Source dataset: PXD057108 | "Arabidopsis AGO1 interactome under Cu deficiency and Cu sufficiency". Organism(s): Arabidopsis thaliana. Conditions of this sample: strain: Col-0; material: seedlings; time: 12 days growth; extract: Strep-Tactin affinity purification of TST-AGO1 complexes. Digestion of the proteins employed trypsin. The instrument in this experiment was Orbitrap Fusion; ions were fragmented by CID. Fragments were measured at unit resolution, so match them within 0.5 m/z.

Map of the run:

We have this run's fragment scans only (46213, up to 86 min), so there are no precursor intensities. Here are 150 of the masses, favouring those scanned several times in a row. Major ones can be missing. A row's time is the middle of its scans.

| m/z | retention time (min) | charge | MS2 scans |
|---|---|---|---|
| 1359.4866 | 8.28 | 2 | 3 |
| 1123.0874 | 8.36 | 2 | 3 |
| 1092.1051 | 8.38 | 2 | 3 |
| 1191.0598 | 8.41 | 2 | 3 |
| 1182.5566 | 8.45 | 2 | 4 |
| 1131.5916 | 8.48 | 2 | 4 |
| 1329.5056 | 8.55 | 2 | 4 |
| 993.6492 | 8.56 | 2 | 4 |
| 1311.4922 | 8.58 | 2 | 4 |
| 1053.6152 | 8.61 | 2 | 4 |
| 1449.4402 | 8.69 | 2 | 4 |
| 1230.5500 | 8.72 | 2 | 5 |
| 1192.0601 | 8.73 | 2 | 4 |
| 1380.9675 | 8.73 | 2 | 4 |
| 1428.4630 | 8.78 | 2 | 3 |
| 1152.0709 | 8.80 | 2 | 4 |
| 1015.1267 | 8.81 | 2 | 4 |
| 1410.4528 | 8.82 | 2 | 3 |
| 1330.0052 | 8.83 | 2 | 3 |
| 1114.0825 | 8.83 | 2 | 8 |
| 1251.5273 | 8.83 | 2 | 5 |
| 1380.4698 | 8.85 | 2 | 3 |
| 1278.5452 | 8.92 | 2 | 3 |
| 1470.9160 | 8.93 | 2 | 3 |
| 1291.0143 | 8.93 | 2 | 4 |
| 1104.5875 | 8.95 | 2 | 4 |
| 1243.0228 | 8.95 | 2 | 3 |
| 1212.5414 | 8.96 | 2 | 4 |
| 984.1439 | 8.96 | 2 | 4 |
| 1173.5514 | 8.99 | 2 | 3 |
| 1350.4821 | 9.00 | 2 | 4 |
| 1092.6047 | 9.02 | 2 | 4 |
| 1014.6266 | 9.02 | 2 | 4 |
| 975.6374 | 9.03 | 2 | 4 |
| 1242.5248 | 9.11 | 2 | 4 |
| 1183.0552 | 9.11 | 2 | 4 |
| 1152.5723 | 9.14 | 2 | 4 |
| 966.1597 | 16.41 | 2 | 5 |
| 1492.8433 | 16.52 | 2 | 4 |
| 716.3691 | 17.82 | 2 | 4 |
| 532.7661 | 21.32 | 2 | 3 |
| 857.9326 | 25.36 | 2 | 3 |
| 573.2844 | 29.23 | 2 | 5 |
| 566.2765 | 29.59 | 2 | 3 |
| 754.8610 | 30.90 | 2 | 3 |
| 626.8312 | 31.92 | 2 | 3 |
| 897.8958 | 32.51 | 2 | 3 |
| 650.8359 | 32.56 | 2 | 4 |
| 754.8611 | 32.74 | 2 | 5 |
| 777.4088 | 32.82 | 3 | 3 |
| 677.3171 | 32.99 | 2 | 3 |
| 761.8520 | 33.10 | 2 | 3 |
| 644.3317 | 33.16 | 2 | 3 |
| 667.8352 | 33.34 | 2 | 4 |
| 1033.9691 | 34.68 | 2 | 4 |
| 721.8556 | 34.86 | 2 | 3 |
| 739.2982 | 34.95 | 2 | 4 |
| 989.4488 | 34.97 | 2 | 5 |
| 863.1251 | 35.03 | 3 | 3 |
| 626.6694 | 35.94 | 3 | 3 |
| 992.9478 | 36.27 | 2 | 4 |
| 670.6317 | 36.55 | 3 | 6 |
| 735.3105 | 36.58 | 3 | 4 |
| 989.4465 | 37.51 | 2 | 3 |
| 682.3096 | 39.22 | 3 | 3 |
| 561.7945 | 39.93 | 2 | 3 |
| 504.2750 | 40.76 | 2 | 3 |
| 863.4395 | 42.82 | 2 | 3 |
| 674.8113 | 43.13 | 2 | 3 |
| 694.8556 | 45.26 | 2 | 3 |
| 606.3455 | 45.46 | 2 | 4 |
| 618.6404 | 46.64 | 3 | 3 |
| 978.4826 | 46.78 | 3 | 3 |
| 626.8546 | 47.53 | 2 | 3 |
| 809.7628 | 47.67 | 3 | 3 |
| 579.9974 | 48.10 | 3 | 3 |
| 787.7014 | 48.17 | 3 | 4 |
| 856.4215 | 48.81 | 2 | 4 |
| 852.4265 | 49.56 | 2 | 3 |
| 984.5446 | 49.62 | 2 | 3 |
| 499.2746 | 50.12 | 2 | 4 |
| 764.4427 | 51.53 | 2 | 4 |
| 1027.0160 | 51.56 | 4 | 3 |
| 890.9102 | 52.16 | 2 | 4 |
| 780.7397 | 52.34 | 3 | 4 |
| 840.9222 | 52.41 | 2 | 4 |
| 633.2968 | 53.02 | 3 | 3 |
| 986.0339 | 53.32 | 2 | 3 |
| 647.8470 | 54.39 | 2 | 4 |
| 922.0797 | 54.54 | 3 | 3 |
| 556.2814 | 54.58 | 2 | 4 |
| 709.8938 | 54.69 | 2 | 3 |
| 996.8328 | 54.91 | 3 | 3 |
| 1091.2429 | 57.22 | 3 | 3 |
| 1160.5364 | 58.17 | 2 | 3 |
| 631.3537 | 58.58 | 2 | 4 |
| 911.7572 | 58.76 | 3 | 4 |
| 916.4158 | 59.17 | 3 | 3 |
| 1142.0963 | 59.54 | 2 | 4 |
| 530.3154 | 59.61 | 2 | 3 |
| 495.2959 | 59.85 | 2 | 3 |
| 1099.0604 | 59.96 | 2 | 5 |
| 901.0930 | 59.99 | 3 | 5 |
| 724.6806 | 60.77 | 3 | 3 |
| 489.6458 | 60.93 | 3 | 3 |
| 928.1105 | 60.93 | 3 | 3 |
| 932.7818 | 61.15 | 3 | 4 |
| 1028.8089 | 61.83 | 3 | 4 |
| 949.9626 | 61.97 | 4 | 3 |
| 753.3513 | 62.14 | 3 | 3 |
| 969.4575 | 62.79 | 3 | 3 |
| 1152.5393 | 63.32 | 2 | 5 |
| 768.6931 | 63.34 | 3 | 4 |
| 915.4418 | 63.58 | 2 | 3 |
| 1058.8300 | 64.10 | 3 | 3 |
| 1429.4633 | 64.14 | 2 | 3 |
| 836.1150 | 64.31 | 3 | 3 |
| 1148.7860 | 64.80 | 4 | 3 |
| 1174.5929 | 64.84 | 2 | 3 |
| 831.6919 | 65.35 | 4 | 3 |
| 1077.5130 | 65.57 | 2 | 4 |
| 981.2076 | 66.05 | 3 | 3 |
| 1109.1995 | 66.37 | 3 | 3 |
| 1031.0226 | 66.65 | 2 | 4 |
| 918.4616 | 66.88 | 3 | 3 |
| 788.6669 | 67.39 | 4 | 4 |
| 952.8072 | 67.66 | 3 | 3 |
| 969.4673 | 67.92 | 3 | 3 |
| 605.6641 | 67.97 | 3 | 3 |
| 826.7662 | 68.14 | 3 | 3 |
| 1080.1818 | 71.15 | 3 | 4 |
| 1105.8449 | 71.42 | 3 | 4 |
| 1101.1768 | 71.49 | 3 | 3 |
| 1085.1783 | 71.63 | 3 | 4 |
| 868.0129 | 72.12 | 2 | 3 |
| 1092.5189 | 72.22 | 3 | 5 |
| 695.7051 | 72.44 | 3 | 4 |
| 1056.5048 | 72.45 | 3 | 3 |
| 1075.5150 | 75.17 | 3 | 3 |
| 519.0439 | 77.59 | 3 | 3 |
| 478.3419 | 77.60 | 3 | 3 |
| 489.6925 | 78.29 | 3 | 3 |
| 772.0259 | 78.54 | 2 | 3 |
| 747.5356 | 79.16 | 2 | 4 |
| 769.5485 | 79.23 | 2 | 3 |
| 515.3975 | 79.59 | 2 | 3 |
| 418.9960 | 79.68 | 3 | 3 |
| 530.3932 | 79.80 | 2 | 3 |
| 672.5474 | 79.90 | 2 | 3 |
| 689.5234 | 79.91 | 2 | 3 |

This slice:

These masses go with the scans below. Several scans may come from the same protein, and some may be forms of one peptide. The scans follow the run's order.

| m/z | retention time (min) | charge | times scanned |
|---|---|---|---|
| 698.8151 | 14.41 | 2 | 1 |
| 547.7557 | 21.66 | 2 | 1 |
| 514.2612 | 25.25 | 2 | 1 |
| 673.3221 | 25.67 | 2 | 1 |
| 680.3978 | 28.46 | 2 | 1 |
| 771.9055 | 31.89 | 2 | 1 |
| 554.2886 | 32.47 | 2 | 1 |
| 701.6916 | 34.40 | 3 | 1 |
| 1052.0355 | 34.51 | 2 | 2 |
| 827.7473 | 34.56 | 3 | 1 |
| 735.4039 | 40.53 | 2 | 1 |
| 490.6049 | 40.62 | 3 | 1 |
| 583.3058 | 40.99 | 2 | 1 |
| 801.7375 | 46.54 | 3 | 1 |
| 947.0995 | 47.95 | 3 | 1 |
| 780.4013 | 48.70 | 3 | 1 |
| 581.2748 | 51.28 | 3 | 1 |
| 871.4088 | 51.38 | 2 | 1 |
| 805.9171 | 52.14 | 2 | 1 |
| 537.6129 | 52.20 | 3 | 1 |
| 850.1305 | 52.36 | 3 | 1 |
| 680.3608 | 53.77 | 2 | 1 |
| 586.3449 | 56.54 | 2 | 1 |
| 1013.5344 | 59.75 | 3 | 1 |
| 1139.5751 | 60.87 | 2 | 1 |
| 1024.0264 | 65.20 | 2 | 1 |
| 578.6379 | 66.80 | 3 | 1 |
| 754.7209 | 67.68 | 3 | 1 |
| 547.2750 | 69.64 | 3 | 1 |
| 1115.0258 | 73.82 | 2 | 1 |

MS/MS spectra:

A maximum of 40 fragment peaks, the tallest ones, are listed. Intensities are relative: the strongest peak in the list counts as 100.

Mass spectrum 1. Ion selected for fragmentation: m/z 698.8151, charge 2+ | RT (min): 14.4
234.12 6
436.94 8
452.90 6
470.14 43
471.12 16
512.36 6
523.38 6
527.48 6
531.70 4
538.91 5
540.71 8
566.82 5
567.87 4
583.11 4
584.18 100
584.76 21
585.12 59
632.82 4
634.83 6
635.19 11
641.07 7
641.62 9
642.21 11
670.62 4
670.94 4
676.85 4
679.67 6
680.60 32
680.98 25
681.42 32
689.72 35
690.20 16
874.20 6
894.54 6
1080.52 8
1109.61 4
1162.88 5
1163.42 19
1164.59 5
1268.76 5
Marked peaks:
* 234.12 = y2 +SK
* 523.38 = y5 +SSD
* 894.54 = y8 +DKQ
* 512.36 = y9++ +E
* 1080.52 = y10 +G
* 540.71 = y10++
* 584.18 = y11++ +S
* 1268.76 = y12 +T
* 635.19 = y12++
* 670.62 = y13++ +A
* 1163.42 = b12
* 689.72 = parent-H2O++
* 1164.59 = b12 iso1
ID: GATSGEDKQSSDSK
Conf.: 0.99
Next best: none in contention
Protein: Oligouridylate-binding protein 1B (UBP1B, Q9LQI9)

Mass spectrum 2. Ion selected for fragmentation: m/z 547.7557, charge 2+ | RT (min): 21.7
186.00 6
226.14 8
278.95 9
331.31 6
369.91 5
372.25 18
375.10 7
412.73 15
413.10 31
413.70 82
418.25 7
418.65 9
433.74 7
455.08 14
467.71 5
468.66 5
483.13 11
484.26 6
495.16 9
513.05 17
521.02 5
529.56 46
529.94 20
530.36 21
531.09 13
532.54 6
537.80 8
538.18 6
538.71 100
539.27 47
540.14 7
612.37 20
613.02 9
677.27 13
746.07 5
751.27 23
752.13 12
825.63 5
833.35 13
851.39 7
Marked peaks:
* 331.31 = y3 +SPK
* 418.25 = y4 +S
* 612.37 = y6 +GH
* 418.65 = y8++ +SH
* 483.13 = b4
* 677.27 = b6 +GH
* 851.39 = b8 +SS
* 226.14 = y2-H2O
* 833.35 = b8-H2O
* 538.71 = parent-H2O++
ID: (pyro)-QFSHGHSSPK
Conf.: 0.99
Next best: none in contention
Protein: Ethanolamine-phosphate cytidylyltransferase (PECT1, Q9ZVI9)

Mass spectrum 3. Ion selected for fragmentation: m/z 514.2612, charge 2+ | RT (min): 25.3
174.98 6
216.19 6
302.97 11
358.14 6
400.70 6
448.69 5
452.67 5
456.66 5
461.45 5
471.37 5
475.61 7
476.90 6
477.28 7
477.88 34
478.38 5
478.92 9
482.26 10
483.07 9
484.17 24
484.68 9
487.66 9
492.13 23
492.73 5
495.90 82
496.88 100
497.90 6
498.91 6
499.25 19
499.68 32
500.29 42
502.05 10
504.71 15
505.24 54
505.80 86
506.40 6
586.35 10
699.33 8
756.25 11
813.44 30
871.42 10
Marked peaks: no assignments
ID: unknown

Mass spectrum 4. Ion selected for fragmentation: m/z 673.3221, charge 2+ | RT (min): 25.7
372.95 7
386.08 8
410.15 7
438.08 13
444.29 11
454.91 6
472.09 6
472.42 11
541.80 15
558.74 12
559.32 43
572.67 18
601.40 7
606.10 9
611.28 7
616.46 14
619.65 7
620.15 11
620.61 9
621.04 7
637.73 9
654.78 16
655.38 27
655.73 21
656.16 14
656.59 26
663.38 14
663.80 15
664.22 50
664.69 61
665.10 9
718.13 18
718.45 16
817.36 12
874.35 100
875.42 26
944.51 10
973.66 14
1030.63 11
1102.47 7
Marked peaks:
* 718.45 = y7
* 817.36 = y8 +V
* 874.35 = y9 +G
* 438.08 = y9++
* 973.66 = y10 +V
* 1030.63 = y11 +G
* 472.42 = b5
* 944.51 = b10
* 1102.47 = b12 +GT
* 611.28 = b7-NH3
* 444.29 = a5
* 664.69 = parent-H2O++
* 875.42 = y9 iso1
ID: SNNGVGVNSDGTPK
Conf.: 0.99
Next best: none in contention
Protein: Chaperone DnaJ-domain superfamily protein (SDJ2, A0A1P8B2U5)

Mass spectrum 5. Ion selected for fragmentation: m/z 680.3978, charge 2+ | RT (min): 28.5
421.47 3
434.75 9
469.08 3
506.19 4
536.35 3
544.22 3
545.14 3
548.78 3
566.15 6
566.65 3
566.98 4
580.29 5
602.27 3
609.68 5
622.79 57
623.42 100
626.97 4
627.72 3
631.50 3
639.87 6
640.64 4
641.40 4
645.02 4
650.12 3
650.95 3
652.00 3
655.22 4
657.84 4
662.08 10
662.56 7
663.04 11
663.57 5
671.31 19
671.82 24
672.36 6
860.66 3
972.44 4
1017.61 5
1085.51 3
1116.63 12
Marked peaks:
* 1017.61 = y9
* 1116.63 = y10 +V
* 622.79 = y11++ +K
* 972.44 = b9
* 1085.51 = b10 +L
* 671.31 = parent-H2O++
ID: DKVTNETIALKK
Conf.: 0.90
Next best: none in contention
Protein: Cyclin-dependent kinase A-1 (CDKA-1, P24100)

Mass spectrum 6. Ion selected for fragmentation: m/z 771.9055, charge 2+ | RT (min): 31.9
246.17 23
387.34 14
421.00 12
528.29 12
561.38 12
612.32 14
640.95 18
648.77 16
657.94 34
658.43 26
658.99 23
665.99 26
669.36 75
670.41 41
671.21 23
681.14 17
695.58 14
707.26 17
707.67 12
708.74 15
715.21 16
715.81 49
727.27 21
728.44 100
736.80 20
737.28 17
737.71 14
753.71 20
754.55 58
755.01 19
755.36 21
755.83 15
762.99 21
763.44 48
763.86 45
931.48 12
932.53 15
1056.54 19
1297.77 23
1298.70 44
Marked peaks:
* 246.17 = y2 +AR
* 612.32 = y6
* 669.36 = y7 +G
* 528.29 = y11++
* 665.99 = y13++ +QF
* 715.81 = y14++ +V
* 931.48 = b9
* 1297.77 = b13
* 728.44 = b7-H2O
* 762.99 = parent-H2O++
* 763.86 = parent-NH3++
* 670.41 = y7 iso1
ID: IVQFSNGKGPGPDAR
Conf.: 0.90
Next best: none in contention
Protein: Ethanolamine-phosphate cytidylyltransferase (PECT1, Q9ZVI9)

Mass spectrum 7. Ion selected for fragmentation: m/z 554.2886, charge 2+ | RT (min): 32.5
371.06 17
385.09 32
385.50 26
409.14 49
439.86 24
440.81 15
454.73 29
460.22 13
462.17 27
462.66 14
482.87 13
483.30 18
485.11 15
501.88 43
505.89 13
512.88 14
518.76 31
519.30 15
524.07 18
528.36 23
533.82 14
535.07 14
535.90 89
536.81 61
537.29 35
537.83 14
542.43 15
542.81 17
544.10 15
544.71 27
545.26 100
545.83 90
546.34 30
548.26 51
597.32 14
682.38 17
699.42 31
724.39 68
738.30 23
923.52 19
Marked peaks:
* 409.14 = y3 +FDK
* 524.07 = y4 +D
* 738.30 = y6 +DV
* 923.52 = y8 +GK
* 462.17 = y8++
* 518.76 = y9++ +L
* 485.11 = b5
* 699.42 = b7 +VD
* 682.38 = b7-NH3
* 545.26 = parent-H2O++
ID: ALGKDVDFDK
Conf.: 0.99
Next best: none in contention
Protein: ATP-dependent zinc metalloprotease FTSH 1, chloroplastic (FTSH1, Q39102)

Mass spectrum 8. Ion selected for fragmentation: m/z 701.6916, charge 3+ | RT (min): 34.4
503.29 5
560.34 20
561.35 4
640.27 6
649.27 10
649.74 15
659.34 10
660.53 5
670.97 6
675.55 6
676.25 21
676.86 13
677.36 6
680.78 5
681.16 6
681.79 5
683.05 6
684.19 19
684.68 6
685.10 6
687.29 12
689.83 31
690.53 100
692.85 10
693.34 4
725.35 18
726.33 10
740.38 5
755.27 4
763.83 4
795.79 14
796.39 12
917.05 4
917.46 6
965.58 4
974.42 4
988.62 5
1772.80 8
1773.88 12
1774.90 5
Marked peaks:
* 640.27 = y11++
* 689.83 = y12++ +V
* 795.79 = y14++ +PD
* 725.35 = b6
* 1772.80 = b16
* 740.38 = y6-NH3
* 680.78 = y12-H2O++
* 726.33 = b6 iso1
ID: LNREPDVYSNTGPITDRR
Conf.: 0.90
Next best: none in contention
Protein: Protein PAT1 homolog (PAT1, Q0WPK4)

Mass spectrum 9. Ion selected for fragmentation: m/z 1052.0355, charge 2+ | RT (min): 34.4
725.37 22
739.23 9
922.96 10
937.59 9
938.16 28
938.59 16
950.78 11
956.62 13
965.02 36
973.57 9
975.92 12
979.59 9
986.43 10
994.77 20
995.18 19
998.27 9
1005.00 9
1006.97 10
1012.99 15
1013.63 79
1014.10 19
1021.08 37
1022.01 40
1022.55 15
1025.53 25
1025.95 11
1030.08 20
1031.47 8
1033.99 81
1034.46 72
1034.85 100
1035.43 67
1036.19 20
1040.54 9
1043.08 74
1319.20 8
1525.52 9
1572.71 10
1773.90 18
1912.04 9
Marked peaks:
* 938.59 = y16++
* 725.37 = b6
* 965.02 = b17++
* 1572.71 = y14-H2O
* 1912.04 = b17-NH3
* 1043.08 = parent-H2O++
ID: LNREPDVYSNTGPITDRR
Conf.: 0.60
Next best: another sequence or form (prob. 0.40)
Protein: Protein PAT1 homolog (PAT1, Q0WPK4), if the peptide is right

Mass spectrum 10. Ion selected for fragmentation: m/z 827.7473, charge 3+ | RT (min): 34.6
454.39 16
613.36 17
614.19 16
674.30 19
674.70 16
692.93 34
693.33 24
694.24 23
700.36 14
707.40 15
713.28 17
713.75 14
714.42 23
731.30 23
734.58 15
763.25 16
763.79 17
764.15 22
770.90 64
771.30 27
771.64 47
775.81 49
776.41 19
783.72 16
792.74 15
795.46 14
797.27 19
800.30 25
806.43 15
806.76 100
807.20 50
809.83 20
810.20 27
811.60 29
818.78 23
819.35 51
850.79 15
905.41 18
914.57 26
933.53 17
Marked peaks:
* 674.30 = y6
* 692.93 = y12++
* 613.36 = b11++
* 775.81 = b14++ +PLD
ID: FGNAEHKPTDKPLDQEPM(ox)LAAR
Conf.: 0.60
Next best: another sequence or form (prob. 0.40)
Protein: Protein PAT1 homolog (PAT1, Q0WPK4), if the peptide is right

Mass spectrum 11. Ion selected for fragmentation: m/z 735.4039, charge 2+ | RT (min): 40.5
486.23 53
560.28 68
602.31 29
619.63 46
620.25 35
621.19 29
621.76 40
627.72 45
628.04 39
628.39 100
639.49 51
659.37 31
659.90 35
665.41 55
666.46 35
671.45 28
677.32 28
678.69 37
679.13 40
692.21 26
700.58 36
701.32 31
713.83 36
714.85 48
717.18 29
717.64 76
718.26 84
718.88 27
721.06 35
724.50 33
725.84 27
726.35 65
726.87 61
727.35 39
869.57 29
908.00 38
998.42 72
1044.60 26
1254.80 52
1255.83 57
Marked peaks:
* 486.23 = y4
* 1044.60 = y9
* 1254.80 = y11 +PI
* 628.04 = y11++
* 692.21 = y12++ +K
* 869.57 = b8
* 726.35 = parent-H2O++
ID: SKPINLTDDITPR
Conf.: 0.90
Next best: none in contention
Protein: Cytochrome P450 72A11 (CYP72A11, Q9LUC9) (or a close relative)

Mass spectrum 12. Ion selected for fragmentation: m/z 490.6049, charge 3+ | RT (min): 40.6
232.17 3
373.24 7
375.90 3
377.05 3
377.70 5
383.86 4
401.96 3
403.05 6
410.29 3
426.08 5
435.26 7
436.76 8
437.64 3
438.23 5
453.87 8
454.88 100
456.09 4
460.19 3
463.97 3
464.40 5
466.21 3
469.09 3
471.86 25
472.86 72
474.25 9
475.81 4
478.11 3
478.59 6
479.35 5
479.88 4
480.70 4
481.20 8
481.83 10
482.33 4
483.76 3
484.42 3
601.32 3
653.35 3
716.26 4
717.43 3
Marked peaks:
* 373.24 = y3 +TPR
* 601.32 = y5 +DI
* 716.26 = y6 +D
* 653.35 = b6
ID: SKPINLTDDITPR
Conf.: 0.90
Next best: none in contention
Protein: Cytochrome P450 72A11 (CYP72A11, Q9LUC9) (or a close relative)

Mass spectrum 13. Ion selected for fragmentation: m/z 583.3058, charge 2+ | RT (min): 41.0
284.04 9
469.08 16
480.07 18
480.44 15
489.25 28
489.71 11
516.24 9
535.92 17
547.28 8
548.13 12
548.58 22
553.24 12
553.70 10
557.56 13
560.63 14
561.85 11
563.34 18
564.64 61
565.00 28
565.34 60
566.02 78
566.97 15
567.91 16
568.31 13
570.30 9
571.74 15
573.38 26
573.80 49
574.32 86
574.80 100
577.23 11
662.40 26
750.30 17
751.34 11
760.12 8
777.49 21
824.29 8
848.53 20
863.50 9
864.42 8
Marked peaks:
* 563.34 = y4
* 662.40 = y5 +V
* 777.49 = y6 +D
* 848.53 = y7 +A
* 489.25 = y8++ +E
* 750.30 = b7
* 863.50 = b8 +I
* 574.32 = parent-H2O++
ID: GMEADVFIKR
Conf.: 0.99
Next best: none in contention
Protein: Maltase (AT9943_LOCUS18913, A0A7G2FDZ4)

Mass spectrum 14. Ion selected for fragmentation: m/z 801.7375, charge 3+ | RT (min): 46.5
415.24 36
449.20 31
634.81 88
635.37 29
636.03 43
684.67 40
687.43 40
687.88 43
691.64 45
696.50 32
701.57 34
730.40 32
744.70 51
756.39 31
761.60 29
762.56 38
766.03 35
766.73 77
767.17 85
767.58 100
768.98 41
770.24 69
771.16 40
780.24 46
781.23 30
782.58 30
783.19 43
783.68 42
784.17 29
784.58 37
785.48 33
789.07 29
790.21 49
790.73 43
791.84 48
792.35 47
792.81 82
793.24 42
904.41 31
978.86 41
Marked peaks:
* 449.20 = y4
* 904.41 = y18++
* 696.50 = b7
* 756.39 = b16++
ID: KIGQVAVGGPGGNPFMGQQMSSQK
Conf.: 0.90
Next best: none in contention
Protein: ATP-dependent zinc metalloprotease FTSH 1, chloroplastic (FTSH1, Q39102)

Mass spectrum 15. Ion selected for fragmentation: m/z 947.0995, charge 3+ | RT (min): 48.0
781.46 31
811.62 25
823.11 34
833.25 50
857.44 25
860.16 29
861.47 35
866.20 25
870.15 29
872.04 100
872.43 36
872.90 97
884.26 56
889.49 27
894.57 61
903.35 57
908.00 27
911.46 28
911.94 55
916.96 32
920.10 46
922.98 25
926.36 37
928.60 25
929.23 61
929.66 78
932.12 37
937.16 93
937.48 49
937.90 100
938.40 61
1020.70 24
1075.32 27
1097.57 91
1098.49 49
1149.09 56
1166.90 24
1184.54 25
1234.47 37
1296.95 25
Marked peaks:
* 872.04 = y14++
* 929.66 = y15++ +D
* 1149.09 = y19++
* 1184.54 = y20++ +A
* 1234.47 = y21++ +V
* 781.46 = b7
* 1097.57 = b10 +SND
* 1075.32 = b18++
ID: MQLVATHSNDPYVDDYYHQAC(cam)LAK
Conf.: 0.90
Next best: none in contention
Protein: Protein PAT1 homolog (PAT1, Q0WPK4)

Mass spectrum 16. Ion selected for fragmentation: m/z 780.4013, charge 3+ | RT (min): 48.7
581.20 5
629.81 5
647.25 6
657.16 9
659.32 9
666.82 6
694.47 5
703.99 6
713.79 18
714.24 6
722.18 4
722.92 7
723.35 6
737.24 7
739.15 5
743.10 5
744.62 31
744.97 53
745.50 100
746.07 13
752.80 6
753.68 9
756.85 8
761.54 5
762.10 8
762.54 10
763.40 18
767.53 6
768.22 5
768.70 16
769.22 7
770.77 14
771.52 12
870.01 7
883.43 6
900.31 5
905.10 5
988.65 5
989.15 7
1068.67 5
Marked peaks: no assignments
ID: none found

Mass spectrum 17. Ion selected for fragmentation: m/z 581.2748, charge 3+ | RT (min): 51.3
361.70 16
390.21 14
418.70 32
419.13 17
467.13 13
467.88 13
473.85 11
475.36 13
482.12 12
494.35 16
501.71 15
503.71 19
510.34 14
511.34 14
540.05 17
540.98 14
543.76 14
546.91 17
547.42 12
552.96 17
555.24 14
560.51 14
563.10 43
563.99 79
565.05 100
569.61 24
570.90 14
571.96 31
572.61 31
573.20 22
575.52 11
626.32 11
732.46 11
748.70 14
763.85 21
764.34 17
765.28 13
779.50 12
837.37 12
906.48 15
Marked peaks:
* 494.35 = y4
* 779.50 = y7 +GPM
* 418.70 = y8++ +G
* 475.36 = y9++ +L
* 503.71 = y10++ +G
* 906.48 = b12
* 571.96 = y12-H2O++
* 575.52 = parent-H2O+++
ID: AQGGPGGGPGGLGGPMDFGR
Conf.: 0.90
Next best: none in contention
Protein: ATP-dependent zinc metalloprotease FTSH 1, chloroplastic (FTSH1, Q39102)

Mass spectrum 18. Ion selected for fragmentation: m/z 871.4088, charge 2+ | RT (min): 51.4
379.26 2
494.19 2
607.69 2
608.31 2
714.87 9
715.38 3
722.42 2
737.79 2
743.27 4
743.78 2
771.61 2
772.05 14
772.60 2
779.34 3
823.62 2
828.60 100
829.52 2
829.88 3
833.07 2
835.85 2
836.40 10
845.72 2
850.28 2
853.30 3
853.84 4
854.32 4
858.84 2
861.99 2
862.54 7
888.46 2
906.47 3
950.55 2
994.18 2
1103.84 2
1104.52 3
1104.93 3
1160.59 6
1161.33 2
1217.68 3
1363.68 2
Same neutral mass as scan 17, at another charge and at about the same time. The peaks in common include that scan's b12, y4 and y7.
Marked peaks:
* 379.26 = y3 +FGR
* 494.19 = y4 +D
* 722.42 = y6 +PM
* 779.34 = y7 +G
* 836.40 = y8 +G
* 1160.59 = y12
* 1217.68 = y13 +G
* 714.87 = y16++ +PGG
* 772.05 = y18++ +GG
* 906.47 = b12
* 1363.68 = b17
* 608.31 = y5-NH3
* 888.46 = b12-H2O
* 862.54 = parent-H2O++
ID: AQGGPGGGPGGLGGPMDFGR
Conf.: 0.99
Next best: none in contention
Protein: ATP-dependent zinc metalloprotease FTSH 1, chloroplastic (FTSH1, Q39102)

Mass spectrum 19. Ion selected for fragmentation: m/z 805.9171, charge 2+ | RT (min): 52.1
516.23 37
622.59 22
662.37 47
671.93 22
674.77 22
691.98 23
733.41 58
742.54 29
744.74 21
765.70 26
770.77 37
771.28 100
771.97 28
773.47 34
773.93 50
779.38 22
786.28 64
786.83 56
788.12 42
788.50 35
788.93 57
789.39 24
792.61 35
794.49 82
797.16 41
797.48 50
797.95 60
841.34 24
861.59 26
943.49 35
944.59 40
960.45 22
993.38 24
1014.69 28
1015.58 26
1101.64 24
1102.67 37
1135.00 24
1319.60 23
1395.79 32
Marked peaks:
* 943.49 = y8
* 1014.69 = y9 +A
* 1101.64 = y10 +S
* 1395.79 = y12 +YM
* 662.37 = b12++
* 797.16 = parent-H2O++
ID: SKYMSAGEIENILR
Conf.: 0.90
Next best: none in contention
Protein: Protein PAT1 homolog (PAT1, Q0WPK4)

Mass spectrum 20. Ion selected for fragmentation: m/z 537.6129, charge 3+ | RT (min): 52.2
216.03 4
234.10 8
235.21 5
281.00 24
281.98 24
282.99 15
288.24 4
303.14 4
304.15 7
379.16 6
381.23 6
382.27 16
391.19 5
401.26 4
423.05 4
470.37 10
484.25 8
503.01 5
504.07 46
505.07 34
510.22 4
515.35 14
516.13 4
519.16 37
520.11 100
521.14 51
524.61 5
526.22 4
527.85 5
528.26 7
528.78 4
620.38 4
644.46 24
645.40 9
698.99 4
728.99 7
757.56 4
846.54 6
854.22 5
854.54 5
Marked peaks:
* 288.24 = y2 +LR
* 401.26 = y3 +I
* 515.35 = y4 +N
* 644.46 = y5 +E
* 757.56 = y6 +I
* 216.03 = b2 +SK
* 379.16 = b3 +Y
* 510.22 = b4 +M
* 854.54 = b8
* 484.25 = b9++ +I
* 645.40 = y5 iso1
ID: SKYMSAGEIENILR
Conf.: 0.90
Next best: none in contention
Protein: Protein PAT1 homolog (PAT1, Q0WPK4)

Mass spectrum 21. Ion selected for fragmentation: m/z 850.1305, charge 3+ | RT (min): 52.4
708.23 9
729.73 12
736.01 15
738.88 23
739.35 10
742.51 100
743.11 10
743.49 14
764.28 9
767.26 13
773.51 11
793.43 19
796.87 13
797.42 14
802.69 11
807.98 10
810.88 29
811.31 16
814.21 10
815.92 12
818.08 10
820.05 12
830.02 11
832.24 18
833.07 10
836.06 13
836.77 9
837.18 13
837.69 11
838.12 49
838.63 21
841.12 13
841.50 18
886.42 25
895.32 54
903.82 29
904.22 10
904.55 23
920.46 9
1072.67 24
Marked peaks:
* 742.51 = y7
* 841.50 = y8 +V
* 1072.67 = y11 +GSS
* 838.12 = y18++
* 738.88 = b15++
* 904.22 = b19++
ID: AVHLNQLPSSASGTLGSSVPVQGLTK
Conf.: 0.60
Next best: another sequence or form (prob. 0.40)
Protein: Transcription initiation factor TFIID subunit 4b (TAF4B, F4K4L7), if the peptide is right

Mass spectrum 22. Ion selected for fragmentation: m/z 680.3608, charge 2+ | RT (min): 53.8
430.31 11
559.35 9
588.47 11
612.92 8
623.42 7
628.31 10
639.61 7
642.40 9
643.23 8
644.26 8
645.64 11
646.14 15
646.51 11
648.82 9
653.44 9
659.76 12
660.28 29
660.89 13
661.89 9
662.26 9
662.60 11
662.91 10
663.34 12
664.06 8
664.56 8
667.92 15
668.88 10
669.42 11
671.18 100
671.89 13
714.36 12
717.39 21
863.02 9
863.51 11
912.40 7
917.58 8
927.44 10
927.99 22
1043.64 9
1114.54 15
Marked peaks:
* 430.31 = y4
* 588.47 = b6
* 717.39 = b7 +E
* 912.40 = b9-H2O
* 1043.64 = y10 or b10
* 671.18 = parent-H2O++
ID: SQTSSPENVLLGK
Conf.: 0.90
Next best: none in contention
Protein: Uncharacterized protein At4g22160 (At4g22160, Q8L8L9)

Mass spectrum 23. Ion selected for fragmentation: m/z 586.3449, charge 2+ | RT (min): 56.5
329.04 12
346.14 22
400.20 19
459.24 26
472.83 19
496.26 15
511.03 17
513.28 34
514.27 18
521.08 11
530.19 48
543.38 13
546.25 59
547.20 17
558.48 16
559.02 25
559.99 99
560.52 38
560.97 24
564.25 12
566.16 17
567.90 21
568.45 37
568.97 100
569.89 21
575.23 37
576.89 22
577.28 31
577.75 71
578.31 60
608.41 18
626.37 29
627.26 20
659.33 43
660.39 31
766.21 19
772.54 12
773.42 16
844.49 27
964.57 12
Marked peaks:
* 346.14 = y3 +NGR
* 459.24 = y4 +L
* 546.25 = y5 +S
* 659.33 = y6 +L
* 772.54 = y7 +I
* 400.20 = b5
* 513.28 = b6 +I
* 626.37 = b7 +L
* 608.41 = b7-H2O
* 329.04 = b4 or y3-NH3
* 577.28 = parent-H2O++
* 578.31 = parent-NH3++
* 547.20 = y5 iso1
ID: SAGLAILSLNGR
Conf.: 0.99
Next best: none in contention
Protein: Oligouridylate-binding protein 1B (UBP1B, Q9LQI9)

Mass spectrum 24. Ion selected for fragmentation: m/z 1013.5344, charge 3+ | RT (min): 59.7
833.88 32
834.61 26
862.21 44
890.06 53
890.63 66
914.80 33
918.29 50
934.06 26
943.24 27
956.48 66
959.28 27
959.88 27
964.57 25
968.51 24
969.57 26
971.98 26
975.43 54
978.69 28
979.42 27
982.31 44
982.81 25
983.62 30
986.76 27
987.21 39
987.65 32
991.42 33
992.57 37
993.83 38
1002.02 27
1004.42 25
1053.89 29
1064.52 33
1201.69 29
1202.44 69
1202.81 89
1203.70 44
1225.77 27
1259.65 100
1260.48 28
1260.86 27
Marked peaks:
* 992.57 = y8
* 1202.81 = y10 +PI
* 1259.65 = y11 +G
* 914.80 = y17++
* 971.98 = y18++ +D
* 890.06 = b16++
* 1201.69 = b22++
* 833.88 = b15++ or b23+++
* 1203.70 = y10 iso1
* 1260.48 = y11 iso1
ID: VANKYIYDKDIAISAIGPIQDLPDYNK as its M+1 isotope
Conf.: 0.65
Next best: VAN(deam)KYIYDKDIAISAIGPIQDLPDYNK (prob. 0.05); another sequence or form (prob. 0.30)
Protein: Probable mitochondrial-processing peptidase subunit beta, mitochondrial (MPPbeta, Q42290), if the peptide is right

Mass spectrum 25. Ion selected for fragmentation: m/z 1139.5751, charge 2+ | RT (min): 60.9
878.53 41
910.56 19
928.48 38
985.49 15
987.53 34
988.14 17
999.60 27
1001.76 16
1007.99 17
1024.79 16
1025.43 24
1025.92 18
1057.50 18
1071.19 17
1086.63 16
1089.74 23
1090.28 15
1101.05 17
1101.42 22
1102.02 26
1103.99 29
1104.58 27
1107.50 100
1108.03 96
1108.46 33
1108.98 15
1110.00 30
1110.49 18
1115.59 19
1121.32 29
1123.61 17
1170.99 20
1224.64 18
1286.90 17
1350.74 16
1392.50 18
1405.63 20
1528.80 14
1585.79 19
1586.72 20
Marked peaks:
* 928.48 = y8
* 999.60 = y9 +A
* 1528.80 = y14
* 1585.79 = y15 +G
* 878.53 = y17++ +GI
* 987.53 = y19++ +AF
* 1350.74 = b13
* 910.56 = y8-H2O
* 1110.49 = y10-NH3
* 1224.64 = y11-NH3
* 1586.72 = y15 iso1
ID: (ac)-M(ox)DAFGIGSSLNQAPVTQDLKK
Conf.: 0.90
Next best: none in contention
Protein: Protein PAT1 homolog (PAT1, Q0WPK4)

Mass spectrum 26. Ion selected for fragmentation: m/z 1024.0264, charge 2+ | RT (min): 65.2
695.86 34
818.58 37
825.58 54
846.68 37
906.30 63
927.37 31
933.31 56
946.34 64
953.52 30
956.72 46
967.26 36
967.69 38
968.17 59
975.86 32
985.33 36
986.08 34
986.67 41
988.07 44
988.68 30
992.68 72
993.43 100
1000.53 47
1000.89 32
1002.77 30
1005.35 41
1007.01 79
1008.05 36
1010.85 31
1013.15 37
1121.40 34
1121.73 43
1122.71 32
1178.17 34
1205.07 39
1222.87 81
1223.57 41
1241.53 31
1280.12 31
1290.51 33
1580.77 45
Marked peaks:
* 818.58 = y7
* 992.68 = y9 +SS
* 1121.73 = y10 +E
* 1222.87 = y11 +T
* 967.69 = y17++
* 825.58 = b7
* 1122.71 = y10 iso1
ID: ILQIEDLTESSTDNDLIK
Conf.: 0.90
Next best: none in contention
Protein: Chaperone DnaJ-domain superfamily protein (SDJ2, A0A1P8B2U5)

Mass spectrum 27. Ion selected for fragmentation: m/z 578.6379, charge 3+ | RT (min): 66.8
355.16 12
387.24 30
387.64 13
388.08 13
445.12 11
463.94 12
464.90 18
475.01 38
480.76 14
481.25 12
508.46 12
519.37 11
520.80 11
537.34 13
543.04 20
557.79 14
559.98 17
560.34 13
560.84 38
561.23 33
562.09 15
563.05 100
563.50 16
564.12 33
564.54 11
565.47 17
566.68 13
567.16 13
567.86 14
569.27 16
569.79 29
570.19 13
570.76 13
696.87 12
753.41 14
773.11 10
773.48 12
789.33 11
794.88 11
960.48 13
Marked peaks: no assignments
ID: unidentified

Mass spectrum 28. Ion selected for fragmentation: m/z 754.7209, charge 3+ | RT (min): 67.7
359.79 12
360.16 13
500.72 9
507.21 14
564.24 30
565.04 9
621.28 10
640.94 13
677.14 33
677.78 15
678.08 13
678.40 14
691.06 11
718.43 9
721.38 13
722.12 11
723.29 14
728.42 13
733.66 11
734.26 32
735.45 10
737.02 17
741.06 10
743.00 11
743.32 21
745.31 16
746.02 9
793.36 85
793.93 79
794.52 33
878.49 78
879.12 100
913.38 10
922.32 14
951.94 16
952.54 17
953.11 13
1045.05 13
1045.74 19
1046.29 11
Marked peaks:
* 621.28 = y11++
* 677.78 = y12++ +L
* 721.38 = y13++ +S
* 793.36 = y15++ +GS
* 878.49 = y17++ +GI
* 951.94 = y18++ +F
* 1045.05 = y20++ +DA
* 360.16 = b3 +(ac)-MDA
* 507.21 = b4 +F
* 564.24 = b5 +G
* 734.26 = b7 +IG
* 565.04 = b5 iso1
* 735.45 = b7 iso1
ID: (ac)-MDAFGIGSSLNQAPVTQDLKK
Conf.: 0.99
Next best: none in contention
Protein: Protein PAT1 homolog (PAT1, Q0WPK4)

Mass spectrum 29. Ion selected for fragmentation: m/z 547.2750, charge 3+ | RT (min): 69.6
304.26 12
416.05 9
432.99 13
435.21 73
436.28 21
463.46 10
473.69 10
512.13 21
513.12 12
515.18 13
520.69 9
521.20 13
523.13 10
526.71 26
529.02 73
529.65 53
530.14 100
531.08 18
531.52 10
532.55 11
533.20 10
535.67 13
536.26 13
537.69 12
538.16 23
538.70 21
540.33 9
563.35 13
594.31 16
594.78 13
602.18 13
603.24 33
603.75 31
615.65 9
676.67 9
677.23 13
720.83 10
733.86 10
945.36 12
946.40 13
Marked peaks:
* 435.21 = y3 +FLR
* 463.46 = y7++
* 563.35 = y9++ +SL
* 515.18 = b5
* 602.18 = b6 +S
* 945.36 = b9 +LDD
* 603.24 = b11++ +FL
* 676.67 = b12++ +F
* 530.14 = y4-H2O
* 537.69 = b10-H2O++
* 594.31 = b11-H2O++
* 436.28 = y3 iso1
* 531.08 = y4-H2O iso1
ID: NGQSQSLDDFLFLR
Conf.: 0.90
Next best: none in contention
Protein: Protein PAT1 homolog (PAT1, Q0WPK4)

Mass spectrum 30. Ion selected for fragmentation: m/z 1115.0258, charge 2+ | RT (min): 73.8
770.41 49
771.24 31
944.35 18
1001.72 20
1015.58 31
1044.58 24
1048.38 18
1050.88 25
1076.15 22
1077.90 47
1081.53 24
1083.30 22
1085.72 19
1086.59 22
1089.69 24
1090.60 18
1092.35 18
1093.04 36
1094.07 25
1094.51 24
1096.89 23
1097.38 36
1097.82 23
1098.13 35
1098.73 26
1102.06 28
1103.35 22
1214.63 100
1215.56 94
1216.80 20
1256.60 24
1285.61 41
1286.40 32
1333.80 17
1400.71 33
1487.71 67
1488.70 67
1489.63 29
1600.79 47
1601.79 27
Marked peaks:
* 770.41 = y6
* 1214.63 = y10
* 1285.61 = y11 +A
* 1400.71 = y12 +D
* 1487.71 = y13 +S
* 1600.79 = y14 +I
* 944.35 = b8
* 1015.58 = b9 +A
* 1094.51 = b10-H2O
* 771.24 = y6 iso1
* 1215.56 = y10 iso1
* 1488.70 = y13 iso1
* 1601.79 = y14 iso1
ID: WVDEVISDAPYAITEDFMK
Conf.: 0.90
Next best: none in contention
Protein: Ethanolamine-phosphate cytidylyltransferase (PECT1, Q9ZVI9)

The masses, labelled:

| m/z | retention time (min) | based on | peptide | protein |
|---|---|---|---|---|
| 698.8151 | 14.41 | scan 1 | GATSGEDKQSSDSK | UBP1B |
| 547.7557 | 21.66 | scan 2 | (pyro)-QFSHGHSSPK | PECT1 |
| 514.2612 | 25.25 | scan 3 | unassigned | - |
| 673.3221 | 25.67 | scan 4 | SNNGVGVNSDGTPK | SDJ2 |
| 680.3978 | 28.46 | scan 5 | DKVTNETIALKK | CDKA-1 |
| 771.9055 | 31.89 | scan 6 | IVQFSNGKGPGPDAR | PECT1 |
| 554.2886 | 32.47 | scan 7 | ALGKDVDFDK | FTSH1 |
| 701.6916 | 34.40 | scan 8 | LNREPDVYSNTGPITDRR | PAT1 |
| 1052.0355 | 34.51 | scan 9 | LNREPDVYSNTGPITDRR (uncertain) | PAT1, if the peptide is right |
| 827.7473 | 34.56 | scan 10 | FGNAEHKPTDKPLDQEPM(ox)LAAR (uncertain) | PAT1, if the peptide is right |
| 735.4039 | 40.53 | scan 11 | SKPINLTDDITPR | CYP72A11 (or a close relative) |
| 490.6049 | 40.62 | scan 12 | SKPINLTDDITPR | CYP72A11 (or a close relative) |
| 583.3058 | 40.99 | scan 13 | GMEADVFIKR | Maltase (A0A7G2FDZ4) |
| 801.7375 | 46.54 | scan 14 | KIGQVAVGGPGGNPFMGQQMSSQK | FTSH1 |
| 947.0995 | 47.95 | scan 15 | MQLVATHSNDPYVDDYYHQAC(cam)LAK | PAT1 |
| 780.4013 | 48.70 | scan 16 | unassigned | - |
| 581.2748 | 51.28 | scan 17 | AQGGPGGGPGGLGGPMDFGR | FTSH1 |
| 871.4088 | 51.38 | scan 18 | AQGGPGGGPGGLGGPMDFGR | FTSH1 |
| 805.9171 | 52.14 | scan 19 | SKYMSAGEIENILR | PAT1 |
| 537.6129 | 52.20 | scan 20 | SKYMSAGEIENILR | PAT1 |
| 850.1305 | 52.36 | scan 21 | AVHLNQLPSSASGTLGSSVPVQGLTK (uncertain) | TAF4B, if the peptide is right |
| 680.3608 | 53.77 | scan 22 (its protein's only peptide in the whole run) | SQTSSPENVLLGK | At4g22160 (rests on one peptide) |
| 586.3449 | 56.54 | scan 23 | SAGLAILSLNGR | UBP1B |
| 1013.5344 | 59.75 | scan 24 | VANKYIYDKDIAISAIGPIQDLPDYNK as its M+1 isotope (uncertain) | MPPbeta, if the peptide is right |
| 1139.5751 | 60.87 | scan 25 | (ac)-M(ox)DAFGIGSSLNQAPVTQDLKK | PAT1 |
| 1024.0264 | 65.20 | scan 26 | ILQIEDLTESSTDNDLIK | SDJ2 |
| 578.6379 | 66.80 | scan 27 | unassigned | - |
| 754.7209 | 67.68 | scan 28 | (ac)-MDAFGIGSSLNQAPVTQDLKK | PAT1 |
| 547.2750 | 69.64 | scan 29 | NGQSQSLDDFLFLR | PAT1 |
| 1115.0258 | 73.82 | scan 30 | WVDEVISDAPYAITEDFMK | PECT1 |

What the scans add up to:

- Scans 1 and 23: 2 peptides of Oligouridylate-binding protein 1B (UBP1B, Q9LQI9). These scans cover residues 103-114 and 218-231 of its 419 residues.
- Scans 2, 6 and 30: 3 peptides of Ethanolamine-phosphate cytidylyltransferase (PECT1, Q9ZVI9). These scans cover residues 117-135, 210-219 and 241-255 of its 421 residues.
- Scans 4 and 26: 2 peptides of Chaperone DnaJ-domain superfamily protein (SDJ2, A0A1P8B2U5). These scans cover residues 119-136 and 330-343 of its 355 residues.
- Scans 7, 14, 17 and 18: 3 peptides of ATP-dependent zinc metalloprotease FTSH 1, chloroplastic (FTSH1, Q39102). These scans cover residues 227-246, 449-458 and 625-648 of its 716 residues.
- Scans 8, 15, 19, 20, 25, 28 and 29: 5 peptides of Protein PAT1 homolog (PAT1, Q0WPK4). These scans cover residues 1-21, 95-112, 389-426 and 566-579 of its 793 residues. Scans 9 and 10 may belong here too.